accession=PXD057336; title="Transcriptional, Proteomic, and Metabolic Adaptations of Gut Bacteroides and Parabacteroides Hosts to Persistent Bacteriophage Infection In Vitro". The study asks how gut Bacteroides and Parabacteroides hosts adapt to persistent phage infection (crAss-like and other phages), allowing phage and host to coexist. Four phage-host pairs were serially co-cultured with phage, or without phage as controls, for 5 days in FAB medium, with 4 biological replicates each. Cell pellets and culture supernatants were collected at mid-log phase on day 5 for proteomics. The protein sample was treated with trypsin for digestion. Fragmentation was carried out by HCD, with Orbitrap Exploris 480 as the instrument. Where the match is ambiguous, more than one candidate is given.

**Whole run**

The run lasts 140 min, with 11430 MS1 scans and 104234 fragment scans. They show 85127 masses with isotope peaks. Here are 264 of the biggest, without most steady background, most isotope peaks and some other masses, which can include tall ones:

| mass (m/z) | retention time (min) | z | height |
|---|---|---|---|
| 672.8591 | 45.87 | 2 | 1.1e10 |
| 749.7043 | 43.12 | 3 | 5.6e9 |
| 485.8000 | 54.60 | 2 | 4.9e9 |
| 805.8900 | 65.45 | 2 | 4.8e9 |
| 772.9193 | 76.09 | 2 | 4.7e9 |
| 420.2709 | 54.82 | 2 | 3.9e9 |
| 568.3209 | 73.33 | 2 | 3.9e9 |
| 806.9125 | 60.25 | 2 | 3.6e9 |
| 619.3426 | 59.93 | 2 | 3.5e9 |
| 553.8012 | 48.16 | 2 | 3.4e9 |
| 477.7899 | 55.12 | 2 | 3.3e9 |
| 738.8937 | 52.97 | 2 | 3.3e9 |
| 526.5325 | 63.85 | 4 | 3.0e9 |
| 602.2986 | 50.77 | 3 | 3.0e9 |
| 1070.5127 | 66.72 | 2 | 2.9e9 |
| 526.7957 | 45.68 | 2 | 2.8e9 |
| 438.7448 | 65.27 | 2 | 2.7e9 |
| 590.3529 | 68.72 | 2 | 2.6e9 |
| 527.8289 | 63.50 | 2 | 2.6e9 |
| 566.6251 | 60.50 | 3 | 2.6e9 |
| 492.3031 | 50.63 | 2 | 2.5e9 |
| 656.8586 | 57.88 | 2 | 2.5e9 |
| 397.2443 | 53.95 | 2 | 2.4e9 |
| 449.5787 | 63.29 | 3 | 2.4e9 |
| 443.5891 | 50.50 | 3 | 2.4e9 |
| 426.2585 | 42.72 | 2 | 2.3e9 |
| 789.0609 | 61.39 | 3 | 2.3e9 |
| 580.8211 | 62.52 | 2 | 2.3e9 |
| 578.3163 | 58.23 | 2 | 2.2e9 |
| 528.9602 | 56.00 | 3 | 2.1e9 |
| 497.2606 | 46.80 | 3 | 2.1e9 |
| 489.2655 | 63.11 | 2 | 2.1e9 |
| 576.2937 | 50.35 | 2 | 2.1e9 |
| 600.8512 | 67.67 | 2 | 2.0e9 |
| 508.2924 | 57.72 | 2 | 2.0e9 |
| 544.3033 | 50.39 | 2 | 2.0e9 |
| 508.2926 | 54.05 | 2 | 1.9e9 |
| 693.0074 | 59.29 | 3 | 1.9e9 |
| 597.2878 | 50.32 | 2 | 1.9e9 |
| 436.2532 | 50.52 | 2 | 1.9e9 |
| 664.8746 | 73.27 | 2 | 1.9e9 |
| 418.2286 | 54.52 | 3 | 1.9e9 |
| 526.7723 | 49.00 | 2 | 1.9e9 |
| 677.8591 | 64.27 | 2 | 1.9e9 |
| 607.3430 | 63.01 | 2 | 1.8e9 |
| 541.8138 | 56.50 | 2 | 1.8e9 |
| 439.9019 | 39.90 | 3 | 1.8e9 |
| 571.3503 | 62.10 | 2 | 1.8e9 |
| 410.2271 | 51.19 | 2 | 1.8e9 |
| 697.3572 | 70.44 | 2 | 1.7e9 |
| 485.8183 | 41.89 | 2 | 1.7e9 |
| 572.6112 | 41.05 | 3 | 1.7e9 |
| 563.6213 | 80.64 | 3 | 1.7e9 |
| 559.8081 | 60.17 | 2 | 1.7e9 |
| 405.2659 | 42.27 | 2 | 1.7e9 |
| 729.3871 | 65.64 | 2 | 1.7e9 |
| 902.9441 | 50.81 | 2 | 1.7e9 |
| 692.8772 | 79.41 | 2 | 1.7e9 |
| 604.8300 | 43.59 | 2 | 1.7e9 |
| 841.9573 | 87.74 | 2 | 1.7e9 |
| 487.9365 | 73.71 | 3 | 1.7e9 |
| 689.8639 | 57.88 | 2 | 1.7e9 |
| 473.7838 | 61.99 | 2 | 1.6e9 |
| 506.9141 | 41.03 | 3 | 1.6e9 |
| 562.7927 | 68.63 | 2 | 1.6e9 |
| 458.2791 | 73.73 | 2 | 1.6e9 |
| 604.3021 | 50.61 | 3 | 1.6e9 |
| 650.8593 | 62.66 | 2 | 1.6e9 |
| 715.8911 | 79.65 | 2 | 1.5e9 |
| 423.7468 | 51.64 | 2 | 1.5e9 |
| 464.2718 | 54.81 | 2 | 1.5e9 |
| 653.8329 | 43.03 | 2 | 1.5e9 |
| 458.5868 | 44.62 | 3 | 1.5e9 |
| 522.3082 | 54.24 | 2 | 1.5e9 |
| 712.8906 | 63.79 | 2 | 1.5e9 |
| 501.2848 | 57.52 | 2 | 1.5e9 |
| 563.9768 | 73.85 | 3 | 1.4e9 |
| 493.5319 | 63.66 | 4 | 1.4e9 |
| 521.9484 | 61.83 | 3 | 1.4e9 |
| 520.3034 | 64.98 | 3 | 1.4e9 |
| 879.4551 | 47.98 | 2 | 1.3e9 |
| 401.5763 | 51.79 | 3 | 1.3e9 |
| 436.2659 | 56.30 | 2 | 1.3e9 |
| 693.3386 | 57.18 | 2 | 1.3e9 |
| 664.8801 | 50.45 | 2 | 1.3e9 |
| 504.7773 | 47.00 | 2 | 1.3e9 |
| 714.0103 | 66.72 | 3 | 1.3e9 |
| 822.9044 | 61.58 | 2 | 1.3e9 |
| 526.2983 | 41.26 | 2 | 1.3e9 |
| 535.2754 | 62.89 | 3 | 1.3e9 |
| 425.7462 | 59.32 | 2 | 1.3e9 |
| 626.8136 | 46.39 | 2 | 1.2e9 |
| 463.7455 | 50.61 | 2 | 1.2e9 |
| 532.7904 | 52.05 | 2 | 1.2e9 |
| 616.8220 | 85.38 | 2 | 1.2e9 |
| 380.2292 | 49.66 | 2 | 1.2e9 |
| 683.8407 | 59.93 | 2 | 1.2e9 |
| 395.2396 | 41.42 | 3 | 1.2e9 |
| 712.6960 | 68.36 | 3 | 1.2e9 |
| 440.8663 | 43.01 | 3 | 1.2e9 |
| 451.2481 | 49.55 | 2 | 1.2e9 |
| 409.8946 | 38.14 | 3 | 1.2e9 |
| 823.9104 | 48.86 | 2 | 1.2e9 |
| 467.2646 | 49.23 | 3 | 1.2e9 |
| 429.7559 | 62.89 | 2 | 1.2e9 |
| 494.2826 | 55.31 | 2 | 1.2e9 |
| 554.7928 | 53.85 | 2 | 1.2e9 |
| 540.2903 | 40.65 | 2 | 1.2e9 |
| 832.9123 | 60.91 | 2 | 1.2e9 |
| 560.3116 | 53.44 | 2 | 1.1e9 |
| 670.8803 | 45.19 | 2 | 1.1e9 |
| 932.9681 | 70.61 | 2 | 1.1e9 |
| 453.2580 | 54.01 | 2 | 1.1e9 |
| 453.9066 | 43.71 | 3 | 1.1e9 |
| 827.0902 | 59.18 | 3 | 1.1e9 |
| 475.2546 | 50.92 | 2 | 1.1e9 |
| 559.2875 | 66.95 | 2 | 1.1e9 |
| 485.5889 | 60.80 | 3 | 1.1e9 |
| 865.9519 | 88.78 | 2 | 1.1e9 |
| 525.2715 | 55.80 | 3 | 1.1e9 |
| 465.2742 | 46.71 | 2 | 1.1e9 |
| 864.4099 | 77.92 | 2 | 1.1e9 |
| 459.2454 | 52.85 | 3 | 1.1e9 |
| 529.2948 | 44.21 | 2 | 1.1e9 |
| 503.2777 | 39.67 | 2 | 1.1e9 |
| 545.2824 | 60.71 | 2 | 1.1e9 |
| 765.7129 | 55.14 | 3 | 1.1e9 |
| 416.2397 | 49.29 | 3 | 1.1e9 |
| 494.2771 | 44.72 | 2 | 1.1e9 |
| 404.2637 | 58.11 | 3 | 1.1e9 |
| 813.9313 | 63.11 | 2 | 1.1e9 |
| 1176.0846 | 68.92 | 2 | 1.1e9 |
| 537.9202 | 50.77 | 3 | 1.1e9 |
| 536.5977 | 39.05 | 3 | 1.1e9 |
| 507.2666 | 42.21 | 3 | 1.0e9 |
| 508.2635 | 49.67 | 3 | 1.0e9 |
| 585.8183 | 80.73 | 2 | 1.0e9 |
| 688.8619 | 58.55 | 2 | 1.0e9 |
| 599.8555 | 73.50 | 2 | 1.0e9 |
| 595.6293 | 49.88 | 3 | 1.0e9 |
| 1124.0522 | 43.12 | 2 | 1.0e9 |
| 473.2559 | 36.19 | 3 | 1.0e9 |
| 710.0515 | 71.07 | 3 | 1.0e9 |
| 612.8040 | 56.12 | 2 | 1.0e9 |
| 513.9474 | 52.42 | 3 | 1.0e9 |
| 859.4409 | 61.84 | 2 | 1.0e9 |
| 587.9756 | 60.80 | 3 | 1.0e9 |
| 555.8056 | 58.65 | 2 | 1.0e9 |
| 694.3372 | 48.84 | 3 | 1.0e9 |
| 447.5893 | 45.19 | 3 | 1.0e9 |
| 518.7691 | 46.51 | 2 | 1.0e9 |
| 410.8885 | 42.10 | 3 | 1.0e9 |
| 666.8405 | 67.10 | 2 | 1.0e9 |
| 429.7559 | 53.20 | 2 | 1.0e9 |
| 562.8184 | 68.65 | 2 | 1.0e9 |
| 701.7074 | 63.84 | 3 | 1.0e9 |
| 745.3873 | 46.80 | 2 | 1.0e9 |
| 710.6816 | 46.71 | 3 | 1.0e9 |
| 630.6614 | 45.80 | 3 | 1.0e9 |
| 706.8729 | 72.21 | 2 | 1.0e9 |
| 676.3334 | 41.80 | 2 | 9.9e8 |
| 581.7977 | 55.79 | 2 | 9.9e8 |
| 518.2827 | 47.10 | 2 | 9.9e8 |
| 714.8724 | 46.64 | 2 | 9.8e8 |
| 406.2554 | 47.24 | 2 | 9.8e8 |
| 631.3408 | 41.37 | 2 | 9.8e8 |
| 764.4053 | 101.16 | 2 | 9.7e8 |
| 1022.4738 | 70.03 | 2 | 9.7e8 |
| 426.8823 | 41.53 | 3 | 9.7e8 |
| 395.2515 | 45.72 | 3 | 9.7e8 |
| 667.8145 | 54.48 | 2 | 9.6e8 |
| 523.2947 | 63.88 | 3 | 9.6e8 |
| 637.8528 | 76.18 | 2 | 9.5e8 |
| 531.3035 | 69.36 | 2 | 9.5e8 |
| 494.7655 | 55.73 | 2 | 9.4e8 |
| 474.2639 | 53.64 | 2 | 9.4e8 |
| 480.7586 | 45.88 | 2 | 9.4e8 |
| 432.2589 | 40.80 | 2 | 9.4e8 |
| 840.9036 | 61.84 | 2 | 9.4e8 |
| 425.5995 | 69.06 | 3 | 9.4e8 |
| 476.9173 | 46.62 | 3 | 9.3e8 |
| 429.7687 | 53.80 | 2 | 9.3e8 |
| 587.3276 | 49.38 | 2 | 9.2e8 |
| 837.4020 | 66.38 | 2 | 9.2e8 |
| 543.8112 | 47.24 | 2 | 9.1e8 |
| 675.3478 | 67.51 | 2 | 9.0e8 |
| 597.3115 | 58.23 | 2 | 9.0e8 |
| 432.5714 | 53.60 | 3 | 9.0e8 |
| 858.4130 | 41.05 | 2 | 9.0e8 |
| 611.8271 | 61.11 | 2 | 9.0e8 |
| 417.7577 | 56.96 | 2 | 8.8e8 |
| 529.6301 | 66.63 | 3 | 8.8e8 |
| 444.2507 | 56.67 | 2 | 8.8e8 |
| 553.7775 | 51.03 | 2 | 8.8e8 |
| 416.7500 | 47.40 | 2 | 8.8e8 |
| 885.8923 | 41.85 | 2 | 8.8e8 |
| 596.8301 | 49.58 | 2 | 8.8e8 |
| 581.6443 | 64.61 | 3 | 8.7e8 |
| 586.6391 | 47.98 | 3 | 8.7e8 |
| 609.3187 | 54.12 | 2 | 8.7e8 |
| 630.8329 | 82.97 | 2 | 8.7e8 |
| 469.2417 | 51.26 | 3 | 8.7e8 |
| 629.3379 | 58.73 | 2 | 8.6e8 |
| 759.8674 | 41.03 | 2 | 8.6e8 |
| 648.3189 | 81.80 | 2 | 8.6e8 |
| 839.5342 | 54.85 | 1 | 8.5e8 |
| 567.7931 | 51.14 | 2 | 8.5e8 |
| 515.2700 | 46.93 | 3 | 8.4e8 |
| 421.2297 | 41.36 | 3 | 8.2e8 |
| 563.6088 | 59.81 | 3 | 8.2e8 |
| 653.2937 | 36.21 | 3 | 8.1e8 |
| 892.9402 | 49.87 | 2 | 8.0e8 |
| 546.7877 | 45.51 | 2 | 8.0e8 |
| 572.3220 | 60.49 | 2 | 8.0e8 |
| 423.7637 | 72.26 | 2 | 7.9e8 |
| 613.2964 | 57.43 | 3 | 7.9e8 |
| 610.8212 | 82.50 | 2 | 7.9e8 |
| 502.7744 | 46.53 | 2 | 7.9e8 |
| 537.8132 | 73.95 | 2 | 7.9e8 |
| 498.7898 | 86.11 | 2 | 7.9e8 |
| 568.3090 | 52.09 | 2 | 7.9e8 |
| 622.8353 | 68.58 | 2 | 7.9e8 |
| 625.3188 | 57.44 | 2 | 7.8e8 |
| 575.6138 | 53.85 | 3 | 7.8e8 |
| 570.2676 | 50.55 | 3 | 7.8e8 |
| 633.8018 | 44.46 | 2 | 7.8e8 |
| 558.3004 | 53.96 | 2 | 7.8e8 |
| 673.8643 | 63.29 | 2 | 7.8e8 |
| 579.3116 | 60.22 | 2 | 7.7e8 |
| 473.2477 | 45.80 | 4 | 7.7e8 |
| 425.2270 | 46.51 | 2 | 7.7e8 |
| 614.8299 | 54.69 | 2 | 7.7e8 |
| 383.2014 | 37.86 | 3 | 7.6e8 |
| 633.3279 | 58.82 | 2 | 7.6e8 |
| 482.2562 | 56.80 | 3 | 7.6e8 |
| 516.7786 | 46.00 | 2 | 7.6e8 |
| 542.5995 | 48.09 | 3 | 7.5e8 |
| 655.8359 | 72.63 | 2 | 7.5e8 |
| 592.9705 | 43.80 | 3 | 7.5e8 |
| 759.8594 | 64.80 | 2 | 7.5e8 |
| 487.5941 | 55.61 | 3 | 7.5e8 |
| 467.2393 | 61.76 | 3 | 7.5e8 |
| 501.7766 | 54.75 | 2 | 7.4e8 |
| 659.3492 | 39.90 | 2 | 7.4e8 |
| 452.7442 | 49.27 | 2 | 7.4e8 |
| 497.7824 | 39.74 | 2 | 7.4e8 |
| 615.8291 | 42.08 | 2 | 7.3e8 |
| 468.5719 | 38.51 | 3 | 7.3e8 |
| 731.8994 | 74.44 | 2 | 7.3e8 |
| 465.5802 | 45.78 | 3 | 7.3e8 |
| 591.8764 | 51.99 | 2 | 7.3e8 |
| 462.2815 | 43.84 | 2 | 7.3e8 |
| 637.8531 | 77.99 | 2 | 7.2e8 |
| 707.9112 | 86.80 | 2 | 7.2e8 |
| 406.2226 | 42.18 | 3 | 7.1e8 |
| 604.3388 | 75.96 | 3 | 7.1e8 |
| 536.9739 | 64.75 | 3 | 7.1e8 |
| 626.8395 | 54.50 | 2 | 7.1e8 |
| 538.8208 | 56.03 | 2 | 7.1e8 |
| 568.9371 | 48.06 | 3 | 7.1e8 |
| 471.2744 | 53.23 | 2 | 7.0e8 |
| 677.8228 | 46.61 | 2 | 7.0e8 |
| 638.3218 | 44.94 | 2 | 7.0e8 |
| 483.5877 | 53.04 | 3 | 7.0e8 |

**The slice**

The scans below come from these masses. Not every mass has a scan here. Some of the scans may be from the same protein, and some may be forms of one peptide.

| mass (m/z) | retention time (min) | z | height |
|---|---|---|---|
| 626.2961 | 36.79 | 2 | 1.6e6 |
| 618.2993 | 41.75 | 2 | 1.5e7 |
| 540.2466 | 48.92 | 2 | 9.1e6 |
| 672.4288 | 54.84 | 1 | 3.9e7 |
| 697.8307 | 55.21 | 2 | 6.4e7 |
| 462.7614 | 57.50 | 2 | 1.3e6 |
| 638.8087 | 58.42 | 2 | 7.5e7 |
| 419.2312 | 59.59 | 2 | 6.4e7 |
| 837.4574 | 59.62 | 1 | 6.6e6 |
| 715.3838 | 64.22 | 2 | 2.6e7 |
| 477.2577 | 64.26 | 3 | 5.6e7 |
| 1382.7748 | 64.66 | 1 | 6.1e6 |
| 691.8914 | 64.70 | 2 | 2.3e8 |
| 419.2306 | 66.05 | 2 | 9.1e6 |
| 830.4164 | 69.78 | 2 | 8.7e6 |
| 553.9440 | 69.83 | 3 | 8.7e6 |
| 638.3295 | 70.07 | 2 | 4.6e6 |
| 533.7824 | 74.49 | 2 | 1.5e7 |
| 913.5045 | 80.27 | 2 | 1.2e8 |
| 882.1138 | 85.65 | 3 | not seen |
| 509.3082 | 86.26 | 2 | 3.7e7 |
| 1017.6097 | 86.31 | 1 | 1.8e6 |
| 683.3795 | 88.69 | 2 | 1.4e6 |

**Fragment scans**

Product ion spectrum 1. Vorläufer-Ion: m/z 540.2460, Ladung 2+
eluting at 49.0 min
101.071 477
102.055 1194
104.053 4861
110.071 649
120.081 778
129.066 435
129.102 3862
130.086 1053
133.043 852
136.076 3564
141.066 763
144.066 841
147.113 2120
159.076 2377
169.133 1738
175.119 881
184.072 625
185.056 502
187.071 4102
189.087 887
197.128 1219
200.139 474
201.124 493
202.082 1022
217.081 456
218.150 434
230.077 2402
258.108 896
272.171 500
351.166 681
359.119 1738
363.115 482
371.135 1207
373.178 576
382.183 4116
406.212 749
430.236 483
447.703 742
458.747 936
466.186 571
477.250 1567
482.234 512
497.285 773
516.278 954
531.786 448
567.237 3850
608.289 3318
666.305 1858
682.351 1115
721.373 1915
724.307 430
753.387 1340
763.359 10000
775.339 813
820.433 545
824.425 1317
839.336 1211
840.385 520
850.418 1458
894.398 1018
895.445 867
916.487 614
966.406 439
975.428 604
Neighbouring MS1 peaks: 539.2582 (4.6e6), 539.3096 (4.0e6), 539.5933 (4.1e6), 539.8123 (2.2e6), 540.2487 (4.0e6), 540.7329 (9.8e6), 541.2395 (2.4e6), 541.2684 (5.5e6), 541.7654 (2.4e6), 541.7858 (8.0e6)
Candidate: NDEIMAC[Carbamidomethyl]VK (near certain, 99%)
Protein: Periplasmic beta-glucosidase (DWX27_19860, A0AAQ0LPG1, Bacteroides intestinalis)
Ions assigned: 102.055 imm E; 104.053 imm M; 129.102 y1-H2O; 130.086 y1-NH3; 133.043 imm C(cam); 147.113 y1; 202.082 a2; 230.077 b2; 359.119 b3; 363.115 internal MAC[Carbamidomethyl]; 406.212 y3; 477.250 y4; 608.289 y5; 721.373 y6; 850.418 y7

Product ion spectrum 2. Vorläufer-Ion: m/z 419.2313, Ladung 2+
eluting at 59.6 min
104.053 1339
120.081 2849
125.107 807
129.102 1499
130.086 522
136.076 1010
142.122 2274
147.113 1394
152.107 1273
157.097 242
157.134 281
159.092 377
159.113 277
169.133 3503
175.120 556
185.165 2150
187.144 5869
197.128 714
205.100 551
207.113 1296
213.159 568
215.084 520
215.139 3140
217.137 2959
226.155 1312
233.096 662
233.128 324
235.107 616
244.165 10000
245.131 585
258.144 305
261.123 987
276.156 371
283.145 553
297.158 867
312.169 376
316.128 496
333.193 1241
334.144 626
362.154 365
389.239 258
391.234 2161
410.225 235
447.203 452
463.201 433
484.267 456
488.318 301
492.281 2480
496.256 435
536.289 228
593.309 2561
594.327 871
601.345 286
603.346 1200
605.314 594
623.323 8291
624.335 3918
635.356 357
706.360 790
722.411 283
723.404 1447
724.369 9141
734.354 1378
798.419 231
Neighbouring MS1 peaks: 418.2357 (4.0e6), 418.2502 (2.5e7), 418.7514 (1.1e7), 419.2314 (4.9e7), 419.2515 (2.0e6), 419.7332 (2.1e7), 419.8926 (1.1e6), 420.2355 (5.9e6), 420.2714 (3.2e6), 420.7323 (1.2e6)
Candidate: LTMTFPK (near certain, 99%)
Protein: Periplasmic beta-glucosidase (DWX27_19860, A0AAQ0LPG1, Bacteroides intestinalis)
Ions assigned: 104.053 imm M; 120.081 imm F; 129.102 y1-H2O; 130.086 y1-NH3; 147.113 y1; 187.144 a2; 197.128 b2-H2O; 205.100 internal TM-CO; 215.084 internal TM-H2O; 215.139 b2; 226.155 y2-H2O; 233.096 internal TM; 244.165 y2; 334.144 internal TMT; 391.234 y3; 410.225 precursor-H2O++; 492.281 y4; 605.314 y5-H2O; 623.323 y5; 706.360 y6-H2O; 724.369 y6

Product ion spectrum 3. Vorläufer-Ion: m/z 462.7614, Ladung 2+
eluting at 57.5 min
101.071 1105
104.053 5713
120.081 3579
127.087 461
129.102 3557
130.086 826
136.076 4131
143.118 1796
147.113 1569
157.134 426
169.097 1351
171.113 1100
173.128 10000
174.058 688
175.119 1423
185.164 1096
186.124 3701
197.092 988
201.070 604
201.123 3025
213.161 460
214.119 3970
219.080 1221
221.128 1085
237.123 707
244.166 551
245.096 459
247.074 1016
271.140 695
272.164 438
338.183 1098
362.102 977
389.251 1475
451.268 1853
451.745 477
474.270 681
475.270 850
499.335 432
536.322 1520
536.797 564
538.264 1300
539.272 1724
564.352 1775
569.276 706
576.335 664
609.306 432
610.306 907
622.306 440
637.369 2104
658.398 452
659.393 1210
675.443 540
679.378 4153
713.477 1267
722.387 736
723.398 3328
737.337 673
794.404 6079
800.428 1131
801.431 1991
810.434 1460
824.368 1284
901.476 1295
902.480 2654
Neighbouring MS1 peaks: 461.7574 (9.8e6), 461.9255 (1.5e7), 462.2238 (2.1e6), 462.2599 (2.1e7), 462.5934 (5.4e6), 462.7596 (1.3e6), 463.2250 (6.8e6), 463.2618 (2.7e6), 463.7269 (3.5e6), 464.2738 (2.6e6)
Candidate: TVSFTITR (very likely, 85%)
Protein: Periplasmic beta-glucosidase (DWX27_19860, A0AAQ0LPG1, Bacteroides intestinalis)
Ions assigned: 120.081 imm F; 173.128 a2; 175.119 y1; 201.123 b2; 389.251 y3; 637.369 y5
Probably mixed in: MDDLIYR [z=2] - 247.074 b2; 338.183 y2; 362.102 b3; 451.268 y3; 564.352 y4; 679.378 y5; 794.404 y6

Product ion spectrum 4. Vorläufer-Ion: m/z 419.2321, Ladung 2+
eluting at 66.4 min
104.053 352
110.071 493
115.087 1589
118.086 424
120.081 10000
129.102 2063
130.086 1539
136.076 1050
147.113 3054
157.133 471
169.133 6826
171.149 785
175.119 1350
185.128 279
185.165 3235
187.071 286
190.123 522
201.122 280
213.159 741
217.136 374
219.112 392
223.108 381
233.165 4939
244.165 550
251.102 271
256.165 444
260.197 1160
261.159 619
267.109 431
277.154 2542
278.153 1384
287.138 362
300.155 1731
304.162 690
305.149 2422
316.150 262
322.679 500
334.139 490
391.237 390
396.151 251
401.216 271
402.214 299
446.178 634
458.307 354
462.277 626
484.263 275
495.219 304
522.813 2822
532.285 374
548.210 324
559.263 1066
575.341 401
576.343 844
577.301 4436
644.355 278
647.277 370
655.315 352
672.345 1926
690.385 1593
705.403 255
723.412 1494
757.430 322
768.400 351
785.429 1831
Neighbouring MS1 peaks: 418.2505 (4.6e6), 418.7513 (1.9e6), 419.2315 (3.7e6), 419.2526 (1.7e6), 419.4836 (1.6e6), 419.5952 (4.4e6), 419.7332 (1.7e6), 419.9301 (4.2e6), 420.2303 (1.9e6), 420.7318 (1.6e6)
Candidate: FIDALMK (near certain, 98%)
Protein: Periplasmic beta-glucosidase (DWX27_19860, A0AAQ0LPG1, Bacteroides intestinalis)
Ions assigned: 104.053 imm M; 120.081 imm F; 129.102 y1-H2O; 130.086 y1-NH3; 147.113 y1; 233.165 a2; 261.159 b2; 278.153 y2; 300.155 internal IDA; 391.237 y3; 462.277 y4; 577.301 y5; 690.385 y6

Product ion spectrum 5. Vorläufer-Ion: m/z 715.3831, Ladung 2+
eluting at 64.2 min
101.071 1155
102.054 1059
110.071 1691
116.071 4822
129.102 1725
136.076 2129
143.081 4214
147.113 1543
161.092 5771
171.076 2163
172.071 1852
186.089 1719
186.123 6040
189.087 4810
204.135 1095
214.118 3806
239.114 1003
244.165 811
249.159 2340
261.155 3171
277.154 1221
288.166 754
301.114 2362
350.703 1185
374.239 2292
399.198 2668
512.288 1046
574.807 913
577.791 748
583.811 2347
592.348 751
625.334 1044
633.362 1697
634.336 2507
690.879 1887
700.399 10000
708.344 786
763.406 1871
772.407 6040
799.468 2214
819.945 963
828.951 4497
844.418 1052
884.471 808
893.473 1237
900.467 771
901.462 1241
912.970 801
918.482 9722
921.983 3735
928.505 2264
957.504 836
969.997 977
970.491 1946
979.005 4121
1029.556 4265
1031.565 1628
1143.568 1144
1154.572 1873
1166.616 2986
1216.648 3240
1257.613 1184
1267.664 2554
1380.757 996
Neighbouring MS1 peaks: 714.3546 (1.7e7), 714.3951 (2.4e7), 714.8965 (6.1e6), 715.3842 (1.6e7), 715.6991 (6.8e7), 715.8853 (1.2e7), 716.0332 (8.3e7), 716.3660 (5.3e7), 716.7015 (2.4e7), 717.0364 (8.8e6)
Candidate: NVGQIPLFYNHK (very likely, 90%)
Protein: Periplasmic beta-glucosidase (DWX27_19860, A0AAQ0LPG1, Bacteroides intestinalis)
Ions assigned: 101.071 imm Q; 110.071 imm H; 129.102 y1-H2O; 136.076 imm Y; 147.113 y1; 186.123 a2; 214.118 b2; 399.198 b4; 512.288 b5; 708.344 y5; 901.462 y7-NH3; 918.482 y7; 1031.565 y8; 1216.648 y10
Probably mixed in: STNGEIYLTHTEVPTQLGGK [z=3] - 189.087 b2; 204.135 y2; 261.155 y3; 374.239 y4; 700.399 y7; 799.468 y8; 928.505 y9; 1029.556 y10; 1166.616 y11; 1267.664 y12

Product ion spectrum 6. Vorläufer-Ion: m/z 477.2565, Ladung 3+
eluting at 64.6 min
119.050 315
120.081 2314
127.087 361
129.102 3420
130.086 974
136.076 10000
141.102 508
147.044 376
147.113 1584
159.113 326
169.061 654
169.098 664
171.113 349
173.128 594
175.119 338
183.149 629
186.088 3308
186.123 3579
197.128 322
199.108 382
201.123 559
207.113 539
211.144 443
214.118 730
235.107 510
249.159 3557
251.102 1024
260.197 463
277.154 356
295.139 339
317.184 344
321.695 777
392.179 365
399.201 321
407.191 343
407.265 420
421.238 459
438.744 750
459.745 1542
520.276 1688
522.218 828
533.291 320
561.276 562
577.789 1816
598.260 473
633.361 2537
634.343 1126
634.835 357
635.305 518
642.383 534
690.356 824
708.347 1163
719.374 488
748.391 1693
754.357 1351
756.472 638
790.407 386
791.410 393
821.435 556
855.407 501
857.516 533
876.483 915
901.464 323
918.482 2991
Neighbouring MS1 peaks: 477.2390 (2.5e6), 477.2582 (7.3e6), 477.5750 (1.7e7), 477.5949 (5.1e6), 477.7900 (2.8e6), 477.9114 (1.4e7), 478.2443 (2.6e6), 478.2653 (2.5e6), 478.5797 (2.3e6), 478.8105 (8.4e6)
The same neutral mass as scan 5, in a different charge state and at about the same time. Shared peaks include scan 5's b2, b4, y1, y5 and y7.
Candidate: NVGQIPLFYNHK (near certain, 99%)
Protein: Periplasmic beta-glucosidase (DWX27_19860, A0AAQ0LPG1, Bacteroides intestinalis)
Ions assigned: 120.081 imm F; 129.102 y1-H2O; 130.086 y1-NH3; 136.076 imm Y; 147.113 y1; 186.123 a2; 214.118 b2; 399.201 b4; 459.745 y7++; 561.276 y4; 708.347 y5; 821.435 y6; 901.464 y7-NH3; 918.482 y7
Probably mixed in: YIDYKDPEFLK [z=3] - 260.197 y2; 277.154 b2; 392.179 b3; 407.265 y3; 633.361 y5; 748.391 y6; 876.483 y7

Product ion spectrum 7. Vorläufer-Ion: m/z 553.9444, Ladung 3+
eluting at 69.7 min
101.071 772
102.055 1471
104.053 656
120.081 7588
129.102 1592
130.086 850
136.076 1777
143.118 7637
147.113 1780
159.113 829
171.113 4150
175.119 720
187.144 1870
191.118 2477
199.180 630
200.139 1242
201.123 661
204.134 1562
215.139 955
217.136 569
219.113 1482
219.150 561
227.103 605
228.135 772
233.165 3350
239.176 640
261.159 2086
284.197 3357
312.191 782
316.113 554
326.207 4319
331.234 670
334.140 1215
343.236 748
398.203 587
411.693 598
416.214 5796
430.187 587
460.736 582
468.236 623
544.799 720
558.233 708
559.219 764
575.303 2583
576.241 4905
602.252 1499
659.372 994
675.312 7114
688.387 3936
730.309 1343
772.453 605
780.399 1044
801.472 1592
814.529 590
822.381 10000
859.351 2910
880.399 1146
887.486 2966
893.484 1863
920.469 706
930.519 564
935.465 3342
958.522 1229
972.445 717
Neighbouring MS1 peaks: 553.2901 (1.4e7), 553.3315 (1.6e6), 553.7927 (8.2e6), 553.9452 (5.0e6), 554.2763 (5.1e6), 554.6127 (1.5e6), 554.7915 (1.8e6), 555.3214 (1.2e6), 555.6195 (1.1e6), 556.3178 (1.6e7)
Candidate: DNRTDQELLDEALK (near certain, 99%)
Protein: Periplasmic beta-glucosidase (DWX27_19860, A0AAQ0LPG1, Bacteroides intestinalis)
Ions assigned: 101.071 imm Q; 102.055 imm E; 129.102 y1-H2O; 130.086 y1-NH3; 147.113 y1; 331.234 y3; 575.303 y5; 602.252 b5; 688.387 y6; 730.309 b6; 801.472 y7; 859.351 b7; 930.519 y8; 972.445 b8
Probably mixed in: GIIFVC[Carbamidomethyl]PDGK [z=2] - 171.113 b2; 204.134 y2; 284.197 b3; 416.214 y4; 576.241 y5; 675.312 y6; 822.381 y7; 935.465 y8

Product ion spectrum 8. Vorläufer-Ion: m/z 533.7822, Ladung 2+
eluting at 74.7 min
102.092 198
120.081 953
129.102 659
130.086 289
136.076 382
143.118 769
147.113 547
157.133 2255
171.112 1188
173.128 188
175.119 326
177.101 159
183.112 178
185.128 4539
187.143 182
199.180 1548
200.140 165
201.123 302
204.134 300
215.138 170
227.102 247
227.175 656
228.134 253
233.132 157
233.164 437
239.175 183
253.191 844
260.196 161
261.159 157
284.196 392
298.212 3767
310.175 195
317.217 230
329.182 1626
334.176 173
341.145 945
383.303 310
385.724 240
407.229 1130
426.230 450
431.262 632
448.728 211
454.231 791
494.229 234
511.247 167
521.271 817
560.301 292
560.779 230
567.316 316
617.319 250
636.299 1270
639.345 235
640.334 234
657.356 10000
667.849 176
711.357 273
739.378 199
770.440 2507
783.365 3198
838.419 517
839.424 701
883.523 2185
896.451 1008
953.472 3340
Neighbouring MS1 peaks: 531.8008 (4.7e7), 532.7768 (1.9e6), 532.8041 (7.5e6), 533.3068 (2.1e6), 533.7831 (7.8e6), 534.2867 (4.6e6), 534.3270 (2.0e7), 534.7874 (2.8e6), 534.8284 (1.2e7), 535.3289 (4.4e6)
Candidate: LGLFDNPYK (near certain, 99%)
Protein: Periplasmic beta-glucosidase (DWX27_19860, A0AAQ0LPG1, Bacteroides intestinalis)
Ions assigned: 120.081 imm F; 129.102 y1-H2O; 130.086 y1-NH3; 136.076 imm Y; 143.118 a2; 147.113 y1; 171.112 b2; 284.196 b3; 310.175 y2; 407.229 y3; 431.262 b4; 448.728 y7++; 521.271 y4; 636.299 y5; 739.378 b7-H2O; 783.365 y6; 896.451 y7; 953.472 y8
Probably mixed in: LALLPENIGK [z=2] - 185.128 b2; 204.134 y2; 298.212 b3; 317.217 y3; 560.301 y5; 657.356 y6; 770.440 y7; 883.523 y8

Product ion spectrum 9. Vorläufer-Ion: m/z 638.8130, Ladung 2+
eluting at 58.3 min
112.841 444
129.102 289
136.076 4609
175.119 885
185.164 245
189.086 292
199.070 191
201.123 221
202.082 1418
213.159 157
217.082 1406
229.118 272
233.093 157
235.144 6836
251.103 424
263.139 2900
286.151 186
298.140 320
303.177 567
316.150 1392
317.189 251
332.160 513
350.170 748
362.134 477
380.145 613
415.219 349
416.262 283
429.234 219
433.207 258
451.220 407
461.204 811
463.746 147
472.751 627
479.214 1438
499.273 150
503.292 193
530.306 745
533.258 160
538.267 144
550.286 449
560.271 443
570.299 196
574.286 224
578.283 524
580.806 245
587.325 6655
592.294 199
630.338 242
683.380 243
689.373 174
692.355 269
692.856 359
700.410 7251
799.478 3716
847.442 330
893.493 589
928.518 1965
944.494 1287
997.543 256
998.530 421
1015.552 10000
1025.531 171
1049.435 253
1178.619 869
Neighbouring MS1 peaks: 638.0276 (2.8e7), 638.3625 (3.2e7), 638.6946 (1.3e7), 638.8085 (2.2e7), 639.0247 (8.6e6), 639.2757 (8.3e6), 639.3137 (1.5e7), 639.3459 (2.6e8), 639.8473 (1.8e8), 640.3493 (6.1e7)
Candidate: SNMPGTWSVAAR (very likely, 90%)
Protein: Periplasmic beta-glucosidase (DWX27_19860, A0AAQ0LPG1, Bacteroides intestinalis)
Ions assigned: 175.119 y1; 202.082 b2; 415.219 y8-H2O++; 416.262 y4; 463.746 y9-H2O++; 472.751 y9++; 503.292 y5; 538.267 y10++; 689.373 y6; 847.442 y8; 944.494 y9
Probably mixed in: VYSEVIGNIQR [z=2] - 263.139 b2; 303.177 y2; 350.170 b3; 479.214 b4; 530.306 y4; 578.283 b5; 587.325 y5; 700.410 y6; 799.478 y7; 928.518 y8; 1015.552 y9; 1178.619 y10

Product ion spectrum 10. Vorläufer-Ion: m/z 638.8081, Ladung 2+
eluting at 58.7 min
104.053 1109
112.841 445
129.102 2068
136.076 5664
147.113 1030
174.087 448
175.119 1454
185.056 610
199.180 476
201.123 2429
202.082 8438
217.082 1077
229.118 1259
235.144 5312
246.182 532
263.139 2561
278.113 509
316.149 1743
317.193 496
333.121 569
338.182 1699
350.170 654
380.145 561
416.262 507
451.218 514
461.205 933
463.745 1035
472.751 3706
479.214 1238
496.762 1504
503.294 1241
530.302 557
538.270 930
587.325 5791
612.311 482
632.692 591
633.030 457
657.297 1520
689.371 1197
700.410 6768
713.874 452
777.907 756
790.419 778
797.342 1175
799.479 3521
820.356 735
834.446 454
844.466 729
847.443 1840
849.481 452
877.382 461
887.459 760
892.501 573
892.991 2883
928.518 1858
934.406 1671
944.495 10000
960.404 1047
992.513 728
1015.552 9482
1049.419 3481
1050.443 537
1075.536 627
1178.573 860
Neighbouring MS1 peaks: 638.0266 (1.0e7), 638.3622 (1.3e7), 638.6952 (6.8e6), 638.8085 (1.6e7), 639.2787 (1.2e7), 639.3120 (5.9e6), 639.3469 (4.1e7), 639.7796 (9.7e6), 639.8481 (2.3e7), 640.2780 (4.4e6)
Same precursor as scan 9 and at about the same time. Shared peaks include scan 9's y1, y4, y5, y6, y8, y9, y9++ and y10++.
Candidate: SNMPGTWSVAAR (near certain, 99%)
Protein: Periplasmic beta-glucosidase (DWX27_19860, A0AAQ0LPG1, Bacteroides intestinalis)
Ions assigned: 104.053 imm M; 174.087 a2; 175.119 y1; 185.056 b2-NH3; 202.082 b2; 317.193 y3; 333.121 b3; 416.262 y4; 463.745 y9-H2O++; 472.751 y9++; 503.294 y5; 538.270 y10++; 689.371 y6; 790.419 y7; 847.443 y8; 944.495 y9; 1075.536 y10
Probably mixed in: VYSEVIGNIQR [z=2] - 263.139 b2; 350.170 b3; 479.214 b4; 530.302 y4; 587.325 y5; 700.410 y6; 799.479 y7; 928.518 y8; 1015.552 y9

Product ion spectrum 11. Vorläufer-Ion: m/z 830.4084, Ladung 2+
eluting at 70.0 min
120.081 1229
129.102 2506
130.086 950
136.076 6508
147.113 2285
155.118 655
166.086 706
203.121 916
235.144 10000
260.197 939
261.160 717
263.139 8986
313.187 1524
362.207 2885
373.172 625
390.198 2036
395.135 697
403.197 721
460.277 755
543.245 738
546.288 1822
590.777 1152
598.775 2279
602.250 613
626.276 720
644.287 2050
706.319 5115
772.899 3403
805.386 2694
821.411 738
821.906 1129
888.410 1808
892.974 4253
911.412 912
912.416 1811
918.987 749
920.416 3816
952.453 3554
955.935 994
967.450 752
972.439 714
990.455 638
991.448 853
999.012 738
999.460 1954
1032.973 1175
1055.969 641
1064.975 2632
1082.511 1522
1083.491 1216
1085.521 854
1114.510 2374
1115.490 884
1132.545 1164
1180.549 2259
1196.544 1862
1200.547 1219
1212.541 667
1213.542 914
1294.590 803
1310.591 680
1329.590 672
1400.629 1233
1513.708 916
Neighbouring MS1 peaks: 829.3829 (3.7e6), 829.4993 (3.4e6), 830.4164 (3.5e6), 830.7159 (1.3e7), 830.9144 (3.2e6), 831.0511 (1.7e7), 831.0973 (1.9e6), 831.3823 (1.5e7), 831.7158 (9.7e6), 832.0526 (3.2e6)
The same neutral mass as scan 7, at another charge and at about the same time. Recurring here: scan 7's b5, b8 and y1.
Candidate: DNRTDQELLDEALK (very likely, 90%)
Protein: Periplasmic beta-glucosidase (DWX27_19860, A0AAQ0LPG1, Bacteroides intestinalis)
Ions assigned: 129.102 y1-H2O; 130.086 y1-NH3; 147.113 y1; 260.197 y2; 460.277 y4; 602.250 b5; 772.899 y13++; 821.411 precursor-H2O++; 821.906 precursor-NH3++; 972.439 b8; 1085.521 b9; 1200.547 b10; 1329.590 b11; 1400.629 b12; 1513.708 b13
Probably mixed in: YVVMSAPSKDDTPM[Oxidation]FVC[Carbamidomethyl]GVNEK [z=3] - 263.139 b2; 362.207 b3; 390.198 y3; 546.288 y5; 706.319 y6; 805.386 y7; 952.453 y8; 1196.544 y10; 1294.590 b12

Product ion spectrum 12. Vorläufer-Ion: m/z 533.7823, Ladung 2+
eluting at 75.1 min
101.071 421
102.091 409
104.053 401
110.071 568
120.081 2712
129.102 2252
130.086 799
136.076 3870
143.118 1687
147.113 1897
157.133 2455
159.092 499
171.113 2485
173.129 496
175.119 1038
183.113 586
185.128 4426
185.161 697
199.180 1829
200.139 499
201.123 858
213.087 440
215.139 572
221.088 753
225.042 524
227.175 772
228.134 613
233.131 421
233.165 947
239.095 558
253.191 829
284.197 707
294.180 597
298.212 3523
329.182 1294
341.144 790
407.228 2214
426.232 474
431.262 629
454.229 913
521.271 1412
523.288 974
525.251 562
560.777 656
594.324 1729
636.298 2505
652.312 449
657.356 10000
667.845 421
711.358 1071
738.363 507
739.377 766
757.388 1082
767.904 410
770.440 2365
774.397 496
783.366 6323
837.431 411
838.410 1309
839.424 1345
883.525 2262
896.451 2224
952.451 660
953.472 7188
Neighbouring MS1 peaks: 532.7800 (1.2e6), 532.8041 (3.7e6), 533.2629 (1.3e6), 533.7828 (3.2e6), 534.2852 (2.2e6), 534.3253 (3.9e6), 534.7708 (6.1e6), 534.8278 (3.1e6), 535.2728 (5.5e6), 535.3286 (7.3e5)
Same precursor as scan 8 and at about the same time. Shared peaks include that scan's b4, y1, y3, y4, y5, y6, y7 and y8.
Candidate: LGLFDNPYK (near certain, 99%)
Protein: Periplasmic beta-glucosidase (DWX27_19860, A0AAQ0LPG1, Bacteroides intestinalis)
Ions assigned: 120.081 imm F; 129.102 y1-H2O; 130.086 y1-NH3; 136.076 imm Y; 143.118 a2; 147.113 y1; 171.113 b2; 284.197 b3; 407.228 y3; 431.262 b4; 521.271 y4; 636.298 y5; 739.377 b7-H2O; 757.388 b7; 783.366 y6; 896.451 y7; 953.472 y8
Probably mixed in: LALLPENIGK [z=2] - 185.128 b2; 298.212 b3; 657.356 y6; 770.440 y7; 883.525 y8

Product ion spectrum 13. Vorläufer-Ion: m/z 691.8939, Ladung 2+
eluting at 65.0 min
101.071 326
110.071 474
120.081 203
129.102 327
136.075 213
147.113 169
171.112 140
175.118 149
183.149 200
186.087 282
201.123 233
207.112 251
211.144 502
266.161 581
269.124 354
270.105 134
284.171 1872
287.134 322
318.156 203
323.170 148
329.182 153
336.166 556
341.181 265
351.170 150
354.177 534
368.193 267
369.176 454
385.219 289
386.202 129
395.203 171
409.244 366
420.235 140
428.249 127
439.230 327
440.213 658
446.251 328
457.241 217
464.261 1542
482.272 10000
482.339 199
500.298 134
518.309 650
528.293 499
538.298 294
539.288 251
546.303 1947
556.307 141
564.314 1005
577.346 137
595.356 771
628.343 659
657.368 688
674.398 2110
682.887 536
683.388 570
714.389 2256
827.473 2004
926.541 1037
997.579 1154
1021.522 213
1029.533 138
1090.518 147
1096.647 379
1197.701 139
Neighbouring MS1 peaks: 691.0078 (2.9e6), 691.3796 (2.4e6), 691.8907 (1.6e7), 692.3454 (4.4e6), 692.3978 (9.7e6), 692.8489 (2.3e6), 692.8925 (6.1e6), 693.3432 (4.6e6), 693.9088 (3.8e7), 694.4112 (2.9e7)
Candidate: QGTVAVIGPLGNTR (near certain, 99%)
Protein: Periplasmic beta-glucosidase (DWX27_19860, A0AAQ0LPG1, Bacteroides intestinalis)
Ions assigned: 101.071 a1; 175.118 y1; 186.087 b2; 269.124 b3-H2O; 270.105 b3-NH3; 287.134 b3; 329.182 internal GTVA; 368.193 b4-H2O; 369.176 b4-NH3; 386.202 b4; 439.230 b5-H2O; 440.213 b5-NH3; 457.241 b5; 538.298 b6-H2O; 556.307 b6; 657.368 y6; 682.887 precursor-H2O++; 683.388 precursor-H2O++ isotope; 714.389 y7; 827.473 y8; 926.541 y9; 997.579 y10; 1096.647 y11; 1197.701 y12

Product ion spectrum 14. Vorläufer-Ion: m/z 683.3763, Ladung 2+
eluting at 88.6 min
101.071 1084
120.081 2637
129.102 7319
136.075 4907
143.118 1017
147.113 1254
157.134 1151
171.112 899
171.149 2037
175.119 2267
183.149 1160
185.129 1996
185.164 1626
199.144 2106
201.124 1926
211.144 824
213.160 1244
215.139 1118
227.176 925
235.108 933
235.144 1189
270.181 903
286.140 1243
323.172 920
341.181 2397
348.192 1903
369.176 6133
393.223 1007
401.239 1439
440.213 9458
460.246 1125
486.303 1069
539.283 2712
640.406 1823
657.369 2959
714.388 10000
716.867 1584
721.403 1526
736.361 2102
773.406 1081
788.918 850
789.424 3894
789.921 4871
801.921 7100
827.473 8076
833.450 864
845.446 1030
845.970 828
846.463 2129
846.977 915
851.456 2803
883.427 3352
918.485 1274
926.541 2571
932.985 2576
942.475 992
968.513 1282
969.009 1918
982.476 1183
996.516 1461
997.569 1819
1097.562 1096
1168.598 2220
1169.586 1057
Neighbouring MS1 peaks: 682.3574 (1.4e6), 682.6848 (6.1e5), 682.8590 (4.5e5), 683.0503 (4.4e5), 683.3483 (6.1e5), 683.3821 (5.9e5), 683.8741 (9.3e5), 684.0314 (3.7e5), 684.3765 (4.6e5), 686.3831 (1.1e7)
Against scan 13, the neutral mass is about 17.04 Da lighter. Recurring here: scan 13's y1, y6, y7, y8, y9 and y10. Moved by the same mass: scan 13's b4 to 369.176, b5 to 440.213, b6 to 539.283.
Candidate: [Gln->pyro-Glu]-QGTVAVIGPLGNTR (very likely, 90%)
Protein: Periplasmic beta-glucosidase (DWX27_19860, A0AAQ0LPG1, Bacteroides intestinalis)
Ions assigned: 101.071 imm Q; 175.119 y1; 270.181 internal VAV; 341.181 a4; 369.176 b4; 440.213 b5; 539.283 b6; 657.369 y6; 714.388 y7; 827.473 y8; 926.541 y9; 997.569 y10

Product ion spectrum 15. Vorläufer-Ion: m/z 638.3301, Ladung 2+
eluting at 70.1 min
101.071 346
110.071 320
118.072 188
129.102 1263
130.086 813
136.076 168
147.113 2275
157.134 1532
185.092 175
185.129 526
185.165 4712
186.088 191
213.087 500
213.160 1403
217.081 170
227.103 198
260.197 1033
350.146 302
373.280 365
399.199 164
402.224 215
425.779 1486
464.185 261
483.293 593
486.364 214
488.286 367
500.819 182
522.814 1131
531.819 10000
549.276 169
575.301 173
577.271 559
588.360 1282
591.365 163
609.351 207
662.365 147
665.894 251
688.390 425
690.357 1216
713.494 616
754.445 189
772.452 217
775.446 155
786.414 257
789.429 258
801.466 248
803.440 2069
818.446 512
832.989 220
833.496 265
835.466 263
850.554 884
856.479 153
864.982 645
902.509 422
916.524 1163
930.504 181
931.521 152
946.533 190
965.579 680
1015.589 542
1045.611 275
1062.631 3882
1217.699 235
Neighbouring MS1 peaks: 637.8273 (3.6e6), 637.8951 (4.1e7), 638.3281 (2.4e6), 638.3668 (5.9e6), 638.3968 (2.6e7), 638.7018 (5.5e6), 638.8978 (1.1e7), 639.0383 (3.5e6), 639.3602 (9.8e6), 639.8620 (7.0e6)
Candidate: TDQELLDEALK via the M+1 peak (very likely, 90%)
Protein: Periplasmic beta-glucosidase (DWX27_19860, A0AAQ0LPG1, Bacteroides intestinalis)
Ions assigned: 101.071 imm Q; 129.102 y1-H2O; 130.086 y1-NH3; 147.113 y1; 217.081 b2; 260.197 y2; 575.301 y5; 688.390 y6; 801.466 y7; 930.504 y8

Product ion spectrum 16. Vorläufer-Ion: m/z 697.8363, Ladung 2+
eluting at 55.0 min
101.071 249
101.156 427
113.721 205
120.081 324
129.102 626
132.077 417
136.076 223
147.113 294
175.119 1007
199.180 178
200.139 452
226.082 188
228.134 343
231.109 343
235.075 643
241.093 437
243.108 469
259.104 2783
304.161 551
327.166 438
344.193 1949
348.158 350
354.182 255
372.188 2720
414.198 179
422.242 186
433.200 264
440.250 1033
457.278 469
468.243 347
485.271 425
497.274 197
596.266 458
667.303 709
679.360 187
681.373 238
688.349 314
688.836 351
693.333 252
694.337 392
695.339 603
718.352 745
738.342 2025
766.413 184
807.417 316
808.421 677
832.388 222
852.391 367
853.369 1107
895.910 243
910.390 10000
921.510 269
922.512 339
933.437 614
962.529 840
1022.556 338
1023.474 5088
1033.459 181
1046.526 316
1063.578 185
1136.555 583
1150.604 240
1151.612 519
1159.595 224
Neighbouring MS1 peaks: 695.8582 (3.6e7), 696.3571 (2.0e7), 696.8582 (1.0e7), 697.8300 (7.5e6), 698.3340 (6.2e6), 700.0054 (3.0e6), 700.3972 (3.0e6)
Candidate: GSNLIGDAAYEER (very likely, 90%)
Protein: Periplasmic beta-glucosidase (DWX27_19860, A0AAQ0LPG1, Bacteroides intestinalis)
Ions assigned: 136.076 imm Y; 175.119 y1; 200.139 internal NL-CO; 228.134 internal NL; 231.109 a3; 241.093 b3-H2O; 259.104 b3; 304.161 y2; 344.193 a4; 372.188 b4; 433.200 y3; 457.278 a5; 468.243 b5-NH3; 485.271 b5; 596.266 y4; 667.303 y5; 738.342 y6; 853.369 y7; 910.390 y8; 1023.474 y9; 1136.555 y10
Probably mixed in: SM[Oxidation]IITNPPYGER [z=2] - 235.075 b2; 348.158 b3; 718.352 y6; 933.437 y8; 1046.526 y9

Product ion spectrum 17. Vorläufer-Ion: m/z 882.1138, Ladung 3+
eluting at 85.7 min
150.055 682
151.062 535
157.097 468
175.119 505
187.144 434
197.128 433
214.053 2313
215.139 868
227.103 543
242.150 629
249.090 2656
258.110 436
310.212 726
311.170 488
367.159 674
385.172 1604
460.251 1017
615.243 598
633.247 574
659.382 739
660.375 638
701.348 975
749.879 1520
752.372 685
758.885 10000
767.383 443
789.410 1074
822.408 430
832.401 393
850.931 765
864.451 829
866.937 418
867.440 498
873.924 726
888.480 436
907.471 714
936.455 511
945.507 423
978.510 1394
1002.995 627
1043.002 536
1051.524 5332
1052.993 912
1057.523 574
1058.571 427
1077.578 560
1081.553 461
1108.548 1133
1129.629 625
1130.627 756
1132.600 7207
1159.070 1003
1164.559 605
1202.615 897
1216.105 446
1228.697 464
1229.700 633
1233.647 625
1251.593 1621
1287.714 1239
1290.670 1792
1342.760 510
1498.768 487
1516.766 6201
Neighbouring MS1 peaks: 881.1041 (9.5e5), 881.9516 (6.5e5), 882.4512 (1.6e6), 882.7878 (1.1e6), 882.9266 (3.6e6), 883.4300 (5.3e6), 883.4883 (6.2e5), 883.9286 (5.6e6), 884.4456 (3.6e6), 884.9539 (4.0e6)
Candidate: LTLTNPGNTAQLTDDALMDTVQRR (very likely, 90%)
Protein: Periplasmic beta-glucosidase (DWX27_19860, A0AAQ0LPG1, Bacteroides intestinalis)
Ions assigned: 175.119 y1; 187.144 a2; 197.128 b2-H2O; 215.139 b2; 310.212 b3-H2O; 659.382 y5; 758.885 y13-NH3++; 767.383 y13++; 822.408 y14-H2O++; 866.937 y15++; 867.440 y15++ isotope; 1002.995 y18++; 1043.002 y19-NH3++; 1051.524 y19++; 1108.548 y20++; 1159.070 y21++; 1516.766 y13-NH3

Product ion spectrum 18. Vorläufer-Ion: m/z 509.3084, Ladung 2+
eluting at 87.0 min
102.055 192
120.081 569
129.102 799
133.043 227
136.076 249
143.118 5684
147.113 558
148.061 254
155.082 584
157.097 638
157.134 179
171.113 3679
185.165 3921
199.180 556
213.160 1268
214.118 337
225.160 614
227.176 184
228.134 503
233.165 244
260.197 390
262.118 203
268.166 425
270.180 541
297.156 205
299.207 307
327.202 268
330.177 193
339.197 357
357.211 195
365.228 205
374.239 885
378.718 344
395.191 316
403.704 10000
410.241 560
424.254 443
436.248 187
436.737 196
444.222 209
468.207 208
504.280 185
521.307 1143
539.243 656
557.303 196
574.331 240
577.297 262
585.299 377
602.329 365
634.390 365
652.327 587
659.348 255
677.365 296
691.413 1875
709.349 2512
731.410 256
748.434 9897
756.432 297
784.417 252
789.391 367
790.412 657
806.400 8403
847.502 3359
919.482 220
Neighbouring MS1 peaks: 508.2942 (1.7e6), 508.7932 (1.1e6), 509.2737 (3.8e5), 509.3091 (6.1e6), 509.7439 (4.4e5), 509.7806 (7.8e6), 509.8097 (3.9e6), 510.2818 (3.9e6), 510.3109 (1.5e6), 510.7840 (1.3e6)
Candidate: GLVGGLFNLK (near certain, 99%)
Protein: Periplasmic beta-glucosidase (DWX27_19860, A0AAQ0LPG1, Bacteroides intestinalis)
Ions assigned: 120.081 imm F; 129.102 y1-H2O; 143.118 a2; 147.113 y1; 157.097 internal VG; 171.113 b2; 185.165 internal LV-CO; 213.160 internal LV; 214.118 internal VGG; 228.134 internal NL; 260.197 y2; 262.118 internal FN; 270.180 b3; 299.207 a4; 327.202 b4; 357.211 y3-NH3; 374.239 y3; 424.254 y8++; 504.280 y4-NH3; 521.307 y4; 634.390 y5; 691.413 y6; 731.410 y7-NH3; 748.434 y7; 847.502 y8

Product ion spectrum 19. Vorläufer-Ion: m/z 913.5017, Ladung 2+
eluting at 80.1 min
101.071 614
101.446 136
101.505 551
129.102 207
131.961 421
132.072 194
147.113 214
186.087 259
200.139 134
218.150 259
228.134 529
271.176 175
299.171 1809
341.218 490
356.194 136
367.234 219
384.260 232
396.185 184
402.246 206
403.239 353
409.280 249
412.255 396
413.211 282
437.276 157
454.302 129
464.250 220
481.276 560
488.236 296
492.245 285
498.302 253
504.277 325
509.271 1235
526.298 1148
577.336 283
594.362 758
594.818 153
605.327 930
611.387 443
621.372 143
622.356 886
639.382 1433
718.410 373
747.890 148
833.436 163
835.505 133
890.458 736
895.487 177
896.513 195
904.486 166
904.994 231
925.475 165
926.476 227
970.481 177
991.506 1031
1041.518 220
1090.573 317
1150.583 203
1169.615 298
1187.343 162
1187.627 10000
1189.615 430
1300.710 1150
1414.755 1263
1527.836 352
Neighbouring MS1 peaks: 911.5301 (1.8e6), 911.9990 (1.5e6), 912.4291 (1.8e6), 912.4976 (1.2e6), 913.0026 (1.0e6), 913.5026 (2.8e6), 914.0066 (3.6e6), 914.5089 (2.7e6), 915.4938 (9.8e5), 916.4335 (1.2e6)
Candidate: IGQLNLPVTGDITTGQAK (near certain, 99%)
Protein: Periplasmic beta-glucosidase (DWX27_19860, A0AAQ0LPG1, Bacteroides intestinalis)
Ions assigned: 101.071 imm Q; 129.102 y1-H2O; 147.113 y1; 186.087 internal GQ; 200.139 y2-H2O; 218.150 y2; 228.134 internal LN; 271.176 a3; 299.171 b3; 341.218 internal LNL; 356.194 internal QLN; 384.260 a4; 412.255 b4; 413.211 internal GQLN; 498.302 a5; 504.277 y5; 509.271 b5-NH3; 526.298 b5; 605.327 y6; 611.387 a6; 621.372 b6-H2O; 622.356 b6-NH3; 639.382 b6; 718.410 y7; 833.436 y8; 835.505 b8; 890.458 y9; 904.994 precursor-NH3++; 991.506 y10; 1090.573 y11; 1169.615 y12-H2O; 1187.627 y12; 1300.710 y13; 1414.755 y14; 1527.836 y15

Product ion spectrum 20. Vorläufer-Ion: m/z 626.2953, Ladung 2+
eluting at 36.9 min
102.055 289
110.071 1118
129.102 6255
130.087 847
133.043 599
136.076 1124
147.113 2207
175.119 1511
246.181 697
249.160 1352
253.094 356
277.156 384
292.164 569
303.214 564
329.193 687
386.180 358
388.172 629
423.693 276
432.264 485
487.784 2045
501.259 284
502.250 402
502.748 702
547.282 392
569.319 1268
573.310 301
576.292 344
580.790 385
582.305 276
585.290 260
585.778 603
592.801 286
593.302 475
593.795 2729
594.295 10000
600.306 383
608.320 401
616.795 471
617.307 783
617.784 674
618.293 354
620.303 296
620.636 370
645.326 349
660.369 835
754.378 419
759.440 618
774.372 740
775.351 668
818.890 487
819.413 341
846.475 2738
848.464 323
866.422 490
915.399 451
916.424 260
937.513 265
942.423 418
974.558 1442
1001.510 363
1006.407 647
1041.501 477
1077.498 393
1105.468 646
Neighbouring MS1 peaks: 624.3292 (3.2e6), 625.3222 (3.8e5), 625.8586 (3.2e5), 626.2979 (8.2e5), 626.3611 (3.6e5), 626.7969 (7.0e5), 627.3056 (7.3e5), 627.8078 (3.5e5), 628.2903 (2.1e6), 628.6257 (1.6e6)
Candidate: RNDEIM[Oxidation]AC[Carbamidomethyl]VK (very likely, 90%)
Protein: Periplasmic beta-glucosidase (DWX27_19860, A0AAQ0LPG1, Bacteroides intestinalis)
Ions assigned: 102.055 imm E; 129.102 y1-H2O; 130.087 y1-NH3; 133.043 imm C(cam); 147.113 y1; 246.181 y2; 386.180 b3; 388.172 b6++; 423.693 b7++; 594.295 precursor-CH4SO++; 617.784 precursor-NH3++; 775.351 b6; 866.422 y7; 1006.407 b8; 1105.468 b9

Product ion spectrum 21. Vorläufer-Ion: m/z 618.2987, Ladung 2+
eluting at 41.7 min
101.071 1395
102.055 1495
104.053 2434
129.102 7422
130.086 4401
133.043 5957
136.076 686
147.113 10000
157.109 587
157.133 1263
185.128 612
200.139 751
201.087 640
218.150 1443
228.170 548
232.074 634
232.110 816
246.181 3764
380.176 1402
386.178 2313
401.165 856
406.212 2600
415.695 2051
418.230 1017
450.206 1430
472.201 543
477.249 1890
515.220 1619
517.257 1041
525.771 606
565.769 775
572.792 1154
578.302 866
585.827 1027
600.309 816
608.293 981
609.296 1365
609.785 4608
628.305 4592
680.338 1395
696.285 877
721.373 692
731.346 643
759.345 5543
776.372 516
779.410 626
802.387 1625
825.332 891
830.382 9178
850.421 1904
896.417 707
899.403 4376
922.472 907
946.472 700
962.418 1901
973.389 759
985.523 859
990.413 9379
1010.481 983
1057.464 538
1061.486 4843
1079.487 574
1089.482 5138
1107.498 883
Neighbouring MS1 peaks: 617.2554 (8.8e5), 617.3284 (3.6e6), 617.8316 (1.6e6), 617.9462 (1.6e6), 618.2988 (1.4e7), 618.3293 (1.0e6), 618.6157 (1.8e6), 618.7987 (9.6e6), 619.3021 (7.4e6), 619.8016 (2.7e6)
Relative to scan 20, the neutral mass is about 15.99 Da lighter. Shared peaks include scan 20's b3, y1 and y2. Shifted by that mass, divided by the ion's charge: scan 20's b6 to 759.345, b6++ to 380.176, b7++ to 415.695, b8 to 990.413, b9 to 1089.482.
Candidate: RNDEIMAC[Carbamidomethyl]VK (near certain, 99%)
Protein: Periplasmic beta-glucosidase (DWX27_19860, A0AAQ0LPG1, Bacteroides intestinalis)
Ions assigned: 102.055 imm E; 104.053 imm M; 129.102 y1-H2O; 130.086 y1-NH3; 133.043 imm C(cam); 147.113 y1; 228.170 y2-H2O; 232.074 internal AC[Carbamidomethyl]; 246.181 y2; 380.176 b6++; 386.178 b3; 406.212 y3; 415.695 b7++; 472.201 internal NDEI; 477.249 y4; 515.220 b4; 600.309 a5; 608.293 y5; 609.296 precursor-H2O++; 609.785 precursor-NH3++; 628.305 b5; 721.373 y6; 731.346 a6; 759.345 b6; 802.387 a7; 830.382 b7; 850.421 y7; 962.418 a8; 973.389 b8-NH3; 990.413 b8; 1061.486 a9; 1079.487 y9; 1089.482 b9

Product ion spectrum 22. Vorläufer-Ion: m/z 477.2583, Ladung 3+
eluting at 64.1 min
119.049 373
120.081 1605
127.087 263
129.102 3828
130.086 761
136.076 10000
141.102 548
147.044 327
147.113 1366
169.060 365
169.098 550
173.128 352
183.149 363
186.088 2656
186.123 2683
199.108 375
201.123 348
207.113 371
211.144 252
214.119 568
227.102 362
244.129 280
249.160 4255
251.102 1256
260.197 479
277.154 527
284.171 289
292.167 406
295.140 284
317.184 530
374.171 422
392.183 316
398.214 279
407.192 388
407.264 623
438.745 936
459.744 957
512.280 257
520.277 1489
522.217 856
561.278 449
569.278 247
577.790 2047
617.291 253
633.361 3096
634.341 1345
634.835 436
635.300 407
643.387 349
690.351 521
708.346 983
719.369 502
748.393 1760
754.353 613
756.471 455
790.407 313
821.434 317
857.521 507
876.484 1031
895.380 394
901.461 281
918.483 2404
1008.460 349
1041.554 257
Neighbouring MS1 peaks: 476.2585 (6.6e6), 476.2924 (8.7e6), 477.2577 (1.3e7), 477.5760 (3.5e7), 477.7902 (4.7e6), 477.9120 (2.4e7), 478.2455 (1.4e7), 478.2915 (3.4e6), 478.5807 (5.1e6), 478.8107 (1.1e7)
The same neutral mass as scan 5, at another charge and at about the same time. Recurring here: scan 5's b2, b5, y1, y5 and y7.
Candidate: NVGQIPLFYNHK (near certain, 99%)
Protein: Periplasmic beta-glucosidase (DWX27_19860, A0AAQ0LPG1, Bacteroides intestinalis)
Ions assigned: 120.081 imm F; 129.102 y1-H2O; 130.086 y1-NH3; 136.076 imm Y; 147.113 y1; 186.123 a2; 214.119 b2; 284.171 y2; 398.214 y3; 459.744 y7++; 512.280 b5; 561.278 y4; 708.346 y5; 821.434 y6; 901.461 y7-NH3; 918.483 y7
Probably mixed in: YIDYKDPEFLK [z=3] - 260.197 y2; 277.154 b2; 392.183 b3; 407.264 y3; 633.361 y5; 876.484 y7

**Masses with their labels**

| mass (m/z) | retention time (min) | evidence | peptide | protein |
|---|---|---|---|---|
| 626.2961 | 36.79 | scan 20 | RNDEIM[Oxidation]AC[Carbamidomethyl]VK | Periplasmic beta-glucosidase (A0AAQ0LPG1) |
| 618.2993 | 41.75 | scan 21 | RNDEIMAC[Carbamidomethyl]VK | Periplasmic beta-glucosidase (A0AAQ0LPG1) |
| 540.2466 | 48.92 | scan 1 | NDEIMAC[Carbamidomethyl]VK | Periplasmic beta-glucosidase (A0AAQ0LPG1) |
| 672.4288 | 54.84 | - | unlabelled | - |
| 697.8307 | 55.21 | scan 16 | GSNLIGDAAYEER | Periplasmic beta-glucosidase (A0AAQ0LPG1) |
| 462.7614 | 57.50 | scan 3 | TVSFTITR | Periplasmic beta-glucosidase (A0AAQ0LPG1) |
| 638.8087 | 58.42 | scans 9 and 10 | SNMPGTWSVAAR | Periplasmic beta-glucosidase (A0AAQ0LPG1) |
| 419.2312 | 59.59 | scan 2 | LTMTFPK | Periplasmic beta-glucosidase (A0AAQ0LPG1) |
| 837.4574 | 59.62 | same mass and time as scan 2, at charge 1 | LTMTFPK | Periplasmic beta-glucosidase (A0AAQ0LPG1) |
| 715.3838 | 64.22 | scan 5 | NVGQIPLFYNHK | Periplasmic beta-glucosidase (A0AAQ0LPG1) |
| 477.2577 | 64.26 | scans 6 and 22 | NVGQIPLFYNHK | Periplasmic beta-glucosidase (A0AAQ0LPG1) |
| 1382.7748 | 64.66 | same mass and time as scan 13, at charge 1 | QGTVAVIGPLGNTR | Periplasmic beta-glucosidase (A0AAQ0LPG1) |
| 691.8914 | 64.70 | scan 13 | QGTVAVIGPLGNTR | Periplasmic beta-glucosidase (A0AAQ0LPG1) |
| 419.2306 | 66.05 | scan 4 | FIDALMK | Periplasmic beta-glucosidase (A0AAQ0LPG1) |
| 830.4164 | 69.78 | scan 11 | DNRTDQELLDEALK | Periplasmic beta-glucosidase (A0AAQ0LPG1) |
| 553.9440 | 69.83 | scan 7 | DNRTDQELLDEALK | Periplasmic beta-glucosidase (A0AAQ0LPG1) |
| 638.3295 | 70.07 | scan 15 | TDQELLDEALK via the M+1 peak | Periplasmic beta-glucosidase (A0AAQ0LPG1) |
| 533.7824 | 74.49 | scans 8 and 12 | LGLFDNPYK | Periplasmic beta-glucosidase (A0AAQ0LPG1) |
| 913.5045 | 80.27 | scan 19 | IGQLNLPVTGDITTGQAK | Periplasmic beta-glucosidase (A0AAQ0LPG1) |
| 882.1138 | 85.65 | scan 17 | LTLTNPGNTAQLTDDALMDTVQRR | Periplasmic beta-glucosidase (A0AAQ0LPG1) |
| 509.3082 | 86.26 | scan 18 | GLVGGLFNLK | Periplasmic beta-glucosidase (A0AAQ0LPG1) |
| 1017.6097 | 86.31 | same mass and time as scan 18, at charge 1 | GLVGGLFNLK | Periplasmic beta-glucosidase (A0AAQ0LPG1) |
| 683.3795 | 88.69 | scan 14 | [Gln->pyro-Glu]-QGTVAVIGPLGNTR | Periplasmic beta-glucosidase (A0AAQ0LPG1) |

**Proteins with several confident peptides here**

- Scans 1, 2, 3, 4, 5, 6, 7, 8, 9, 10, 11, 12, 13, 14, 15, 16, 17, 18, 19, 20, 21 and 22: 15 peptides of Periplasmic beta-glucosidase (DWX27_19860, A0AAQ0LPG1, Bacteroides intestinalis). These scans cover residues 34-40, 48-65, 76-85, 204-213, 360-368, 411-436, 462-474, 485-498, 596-614, 722-729 and 764-787 of its 1189 residues.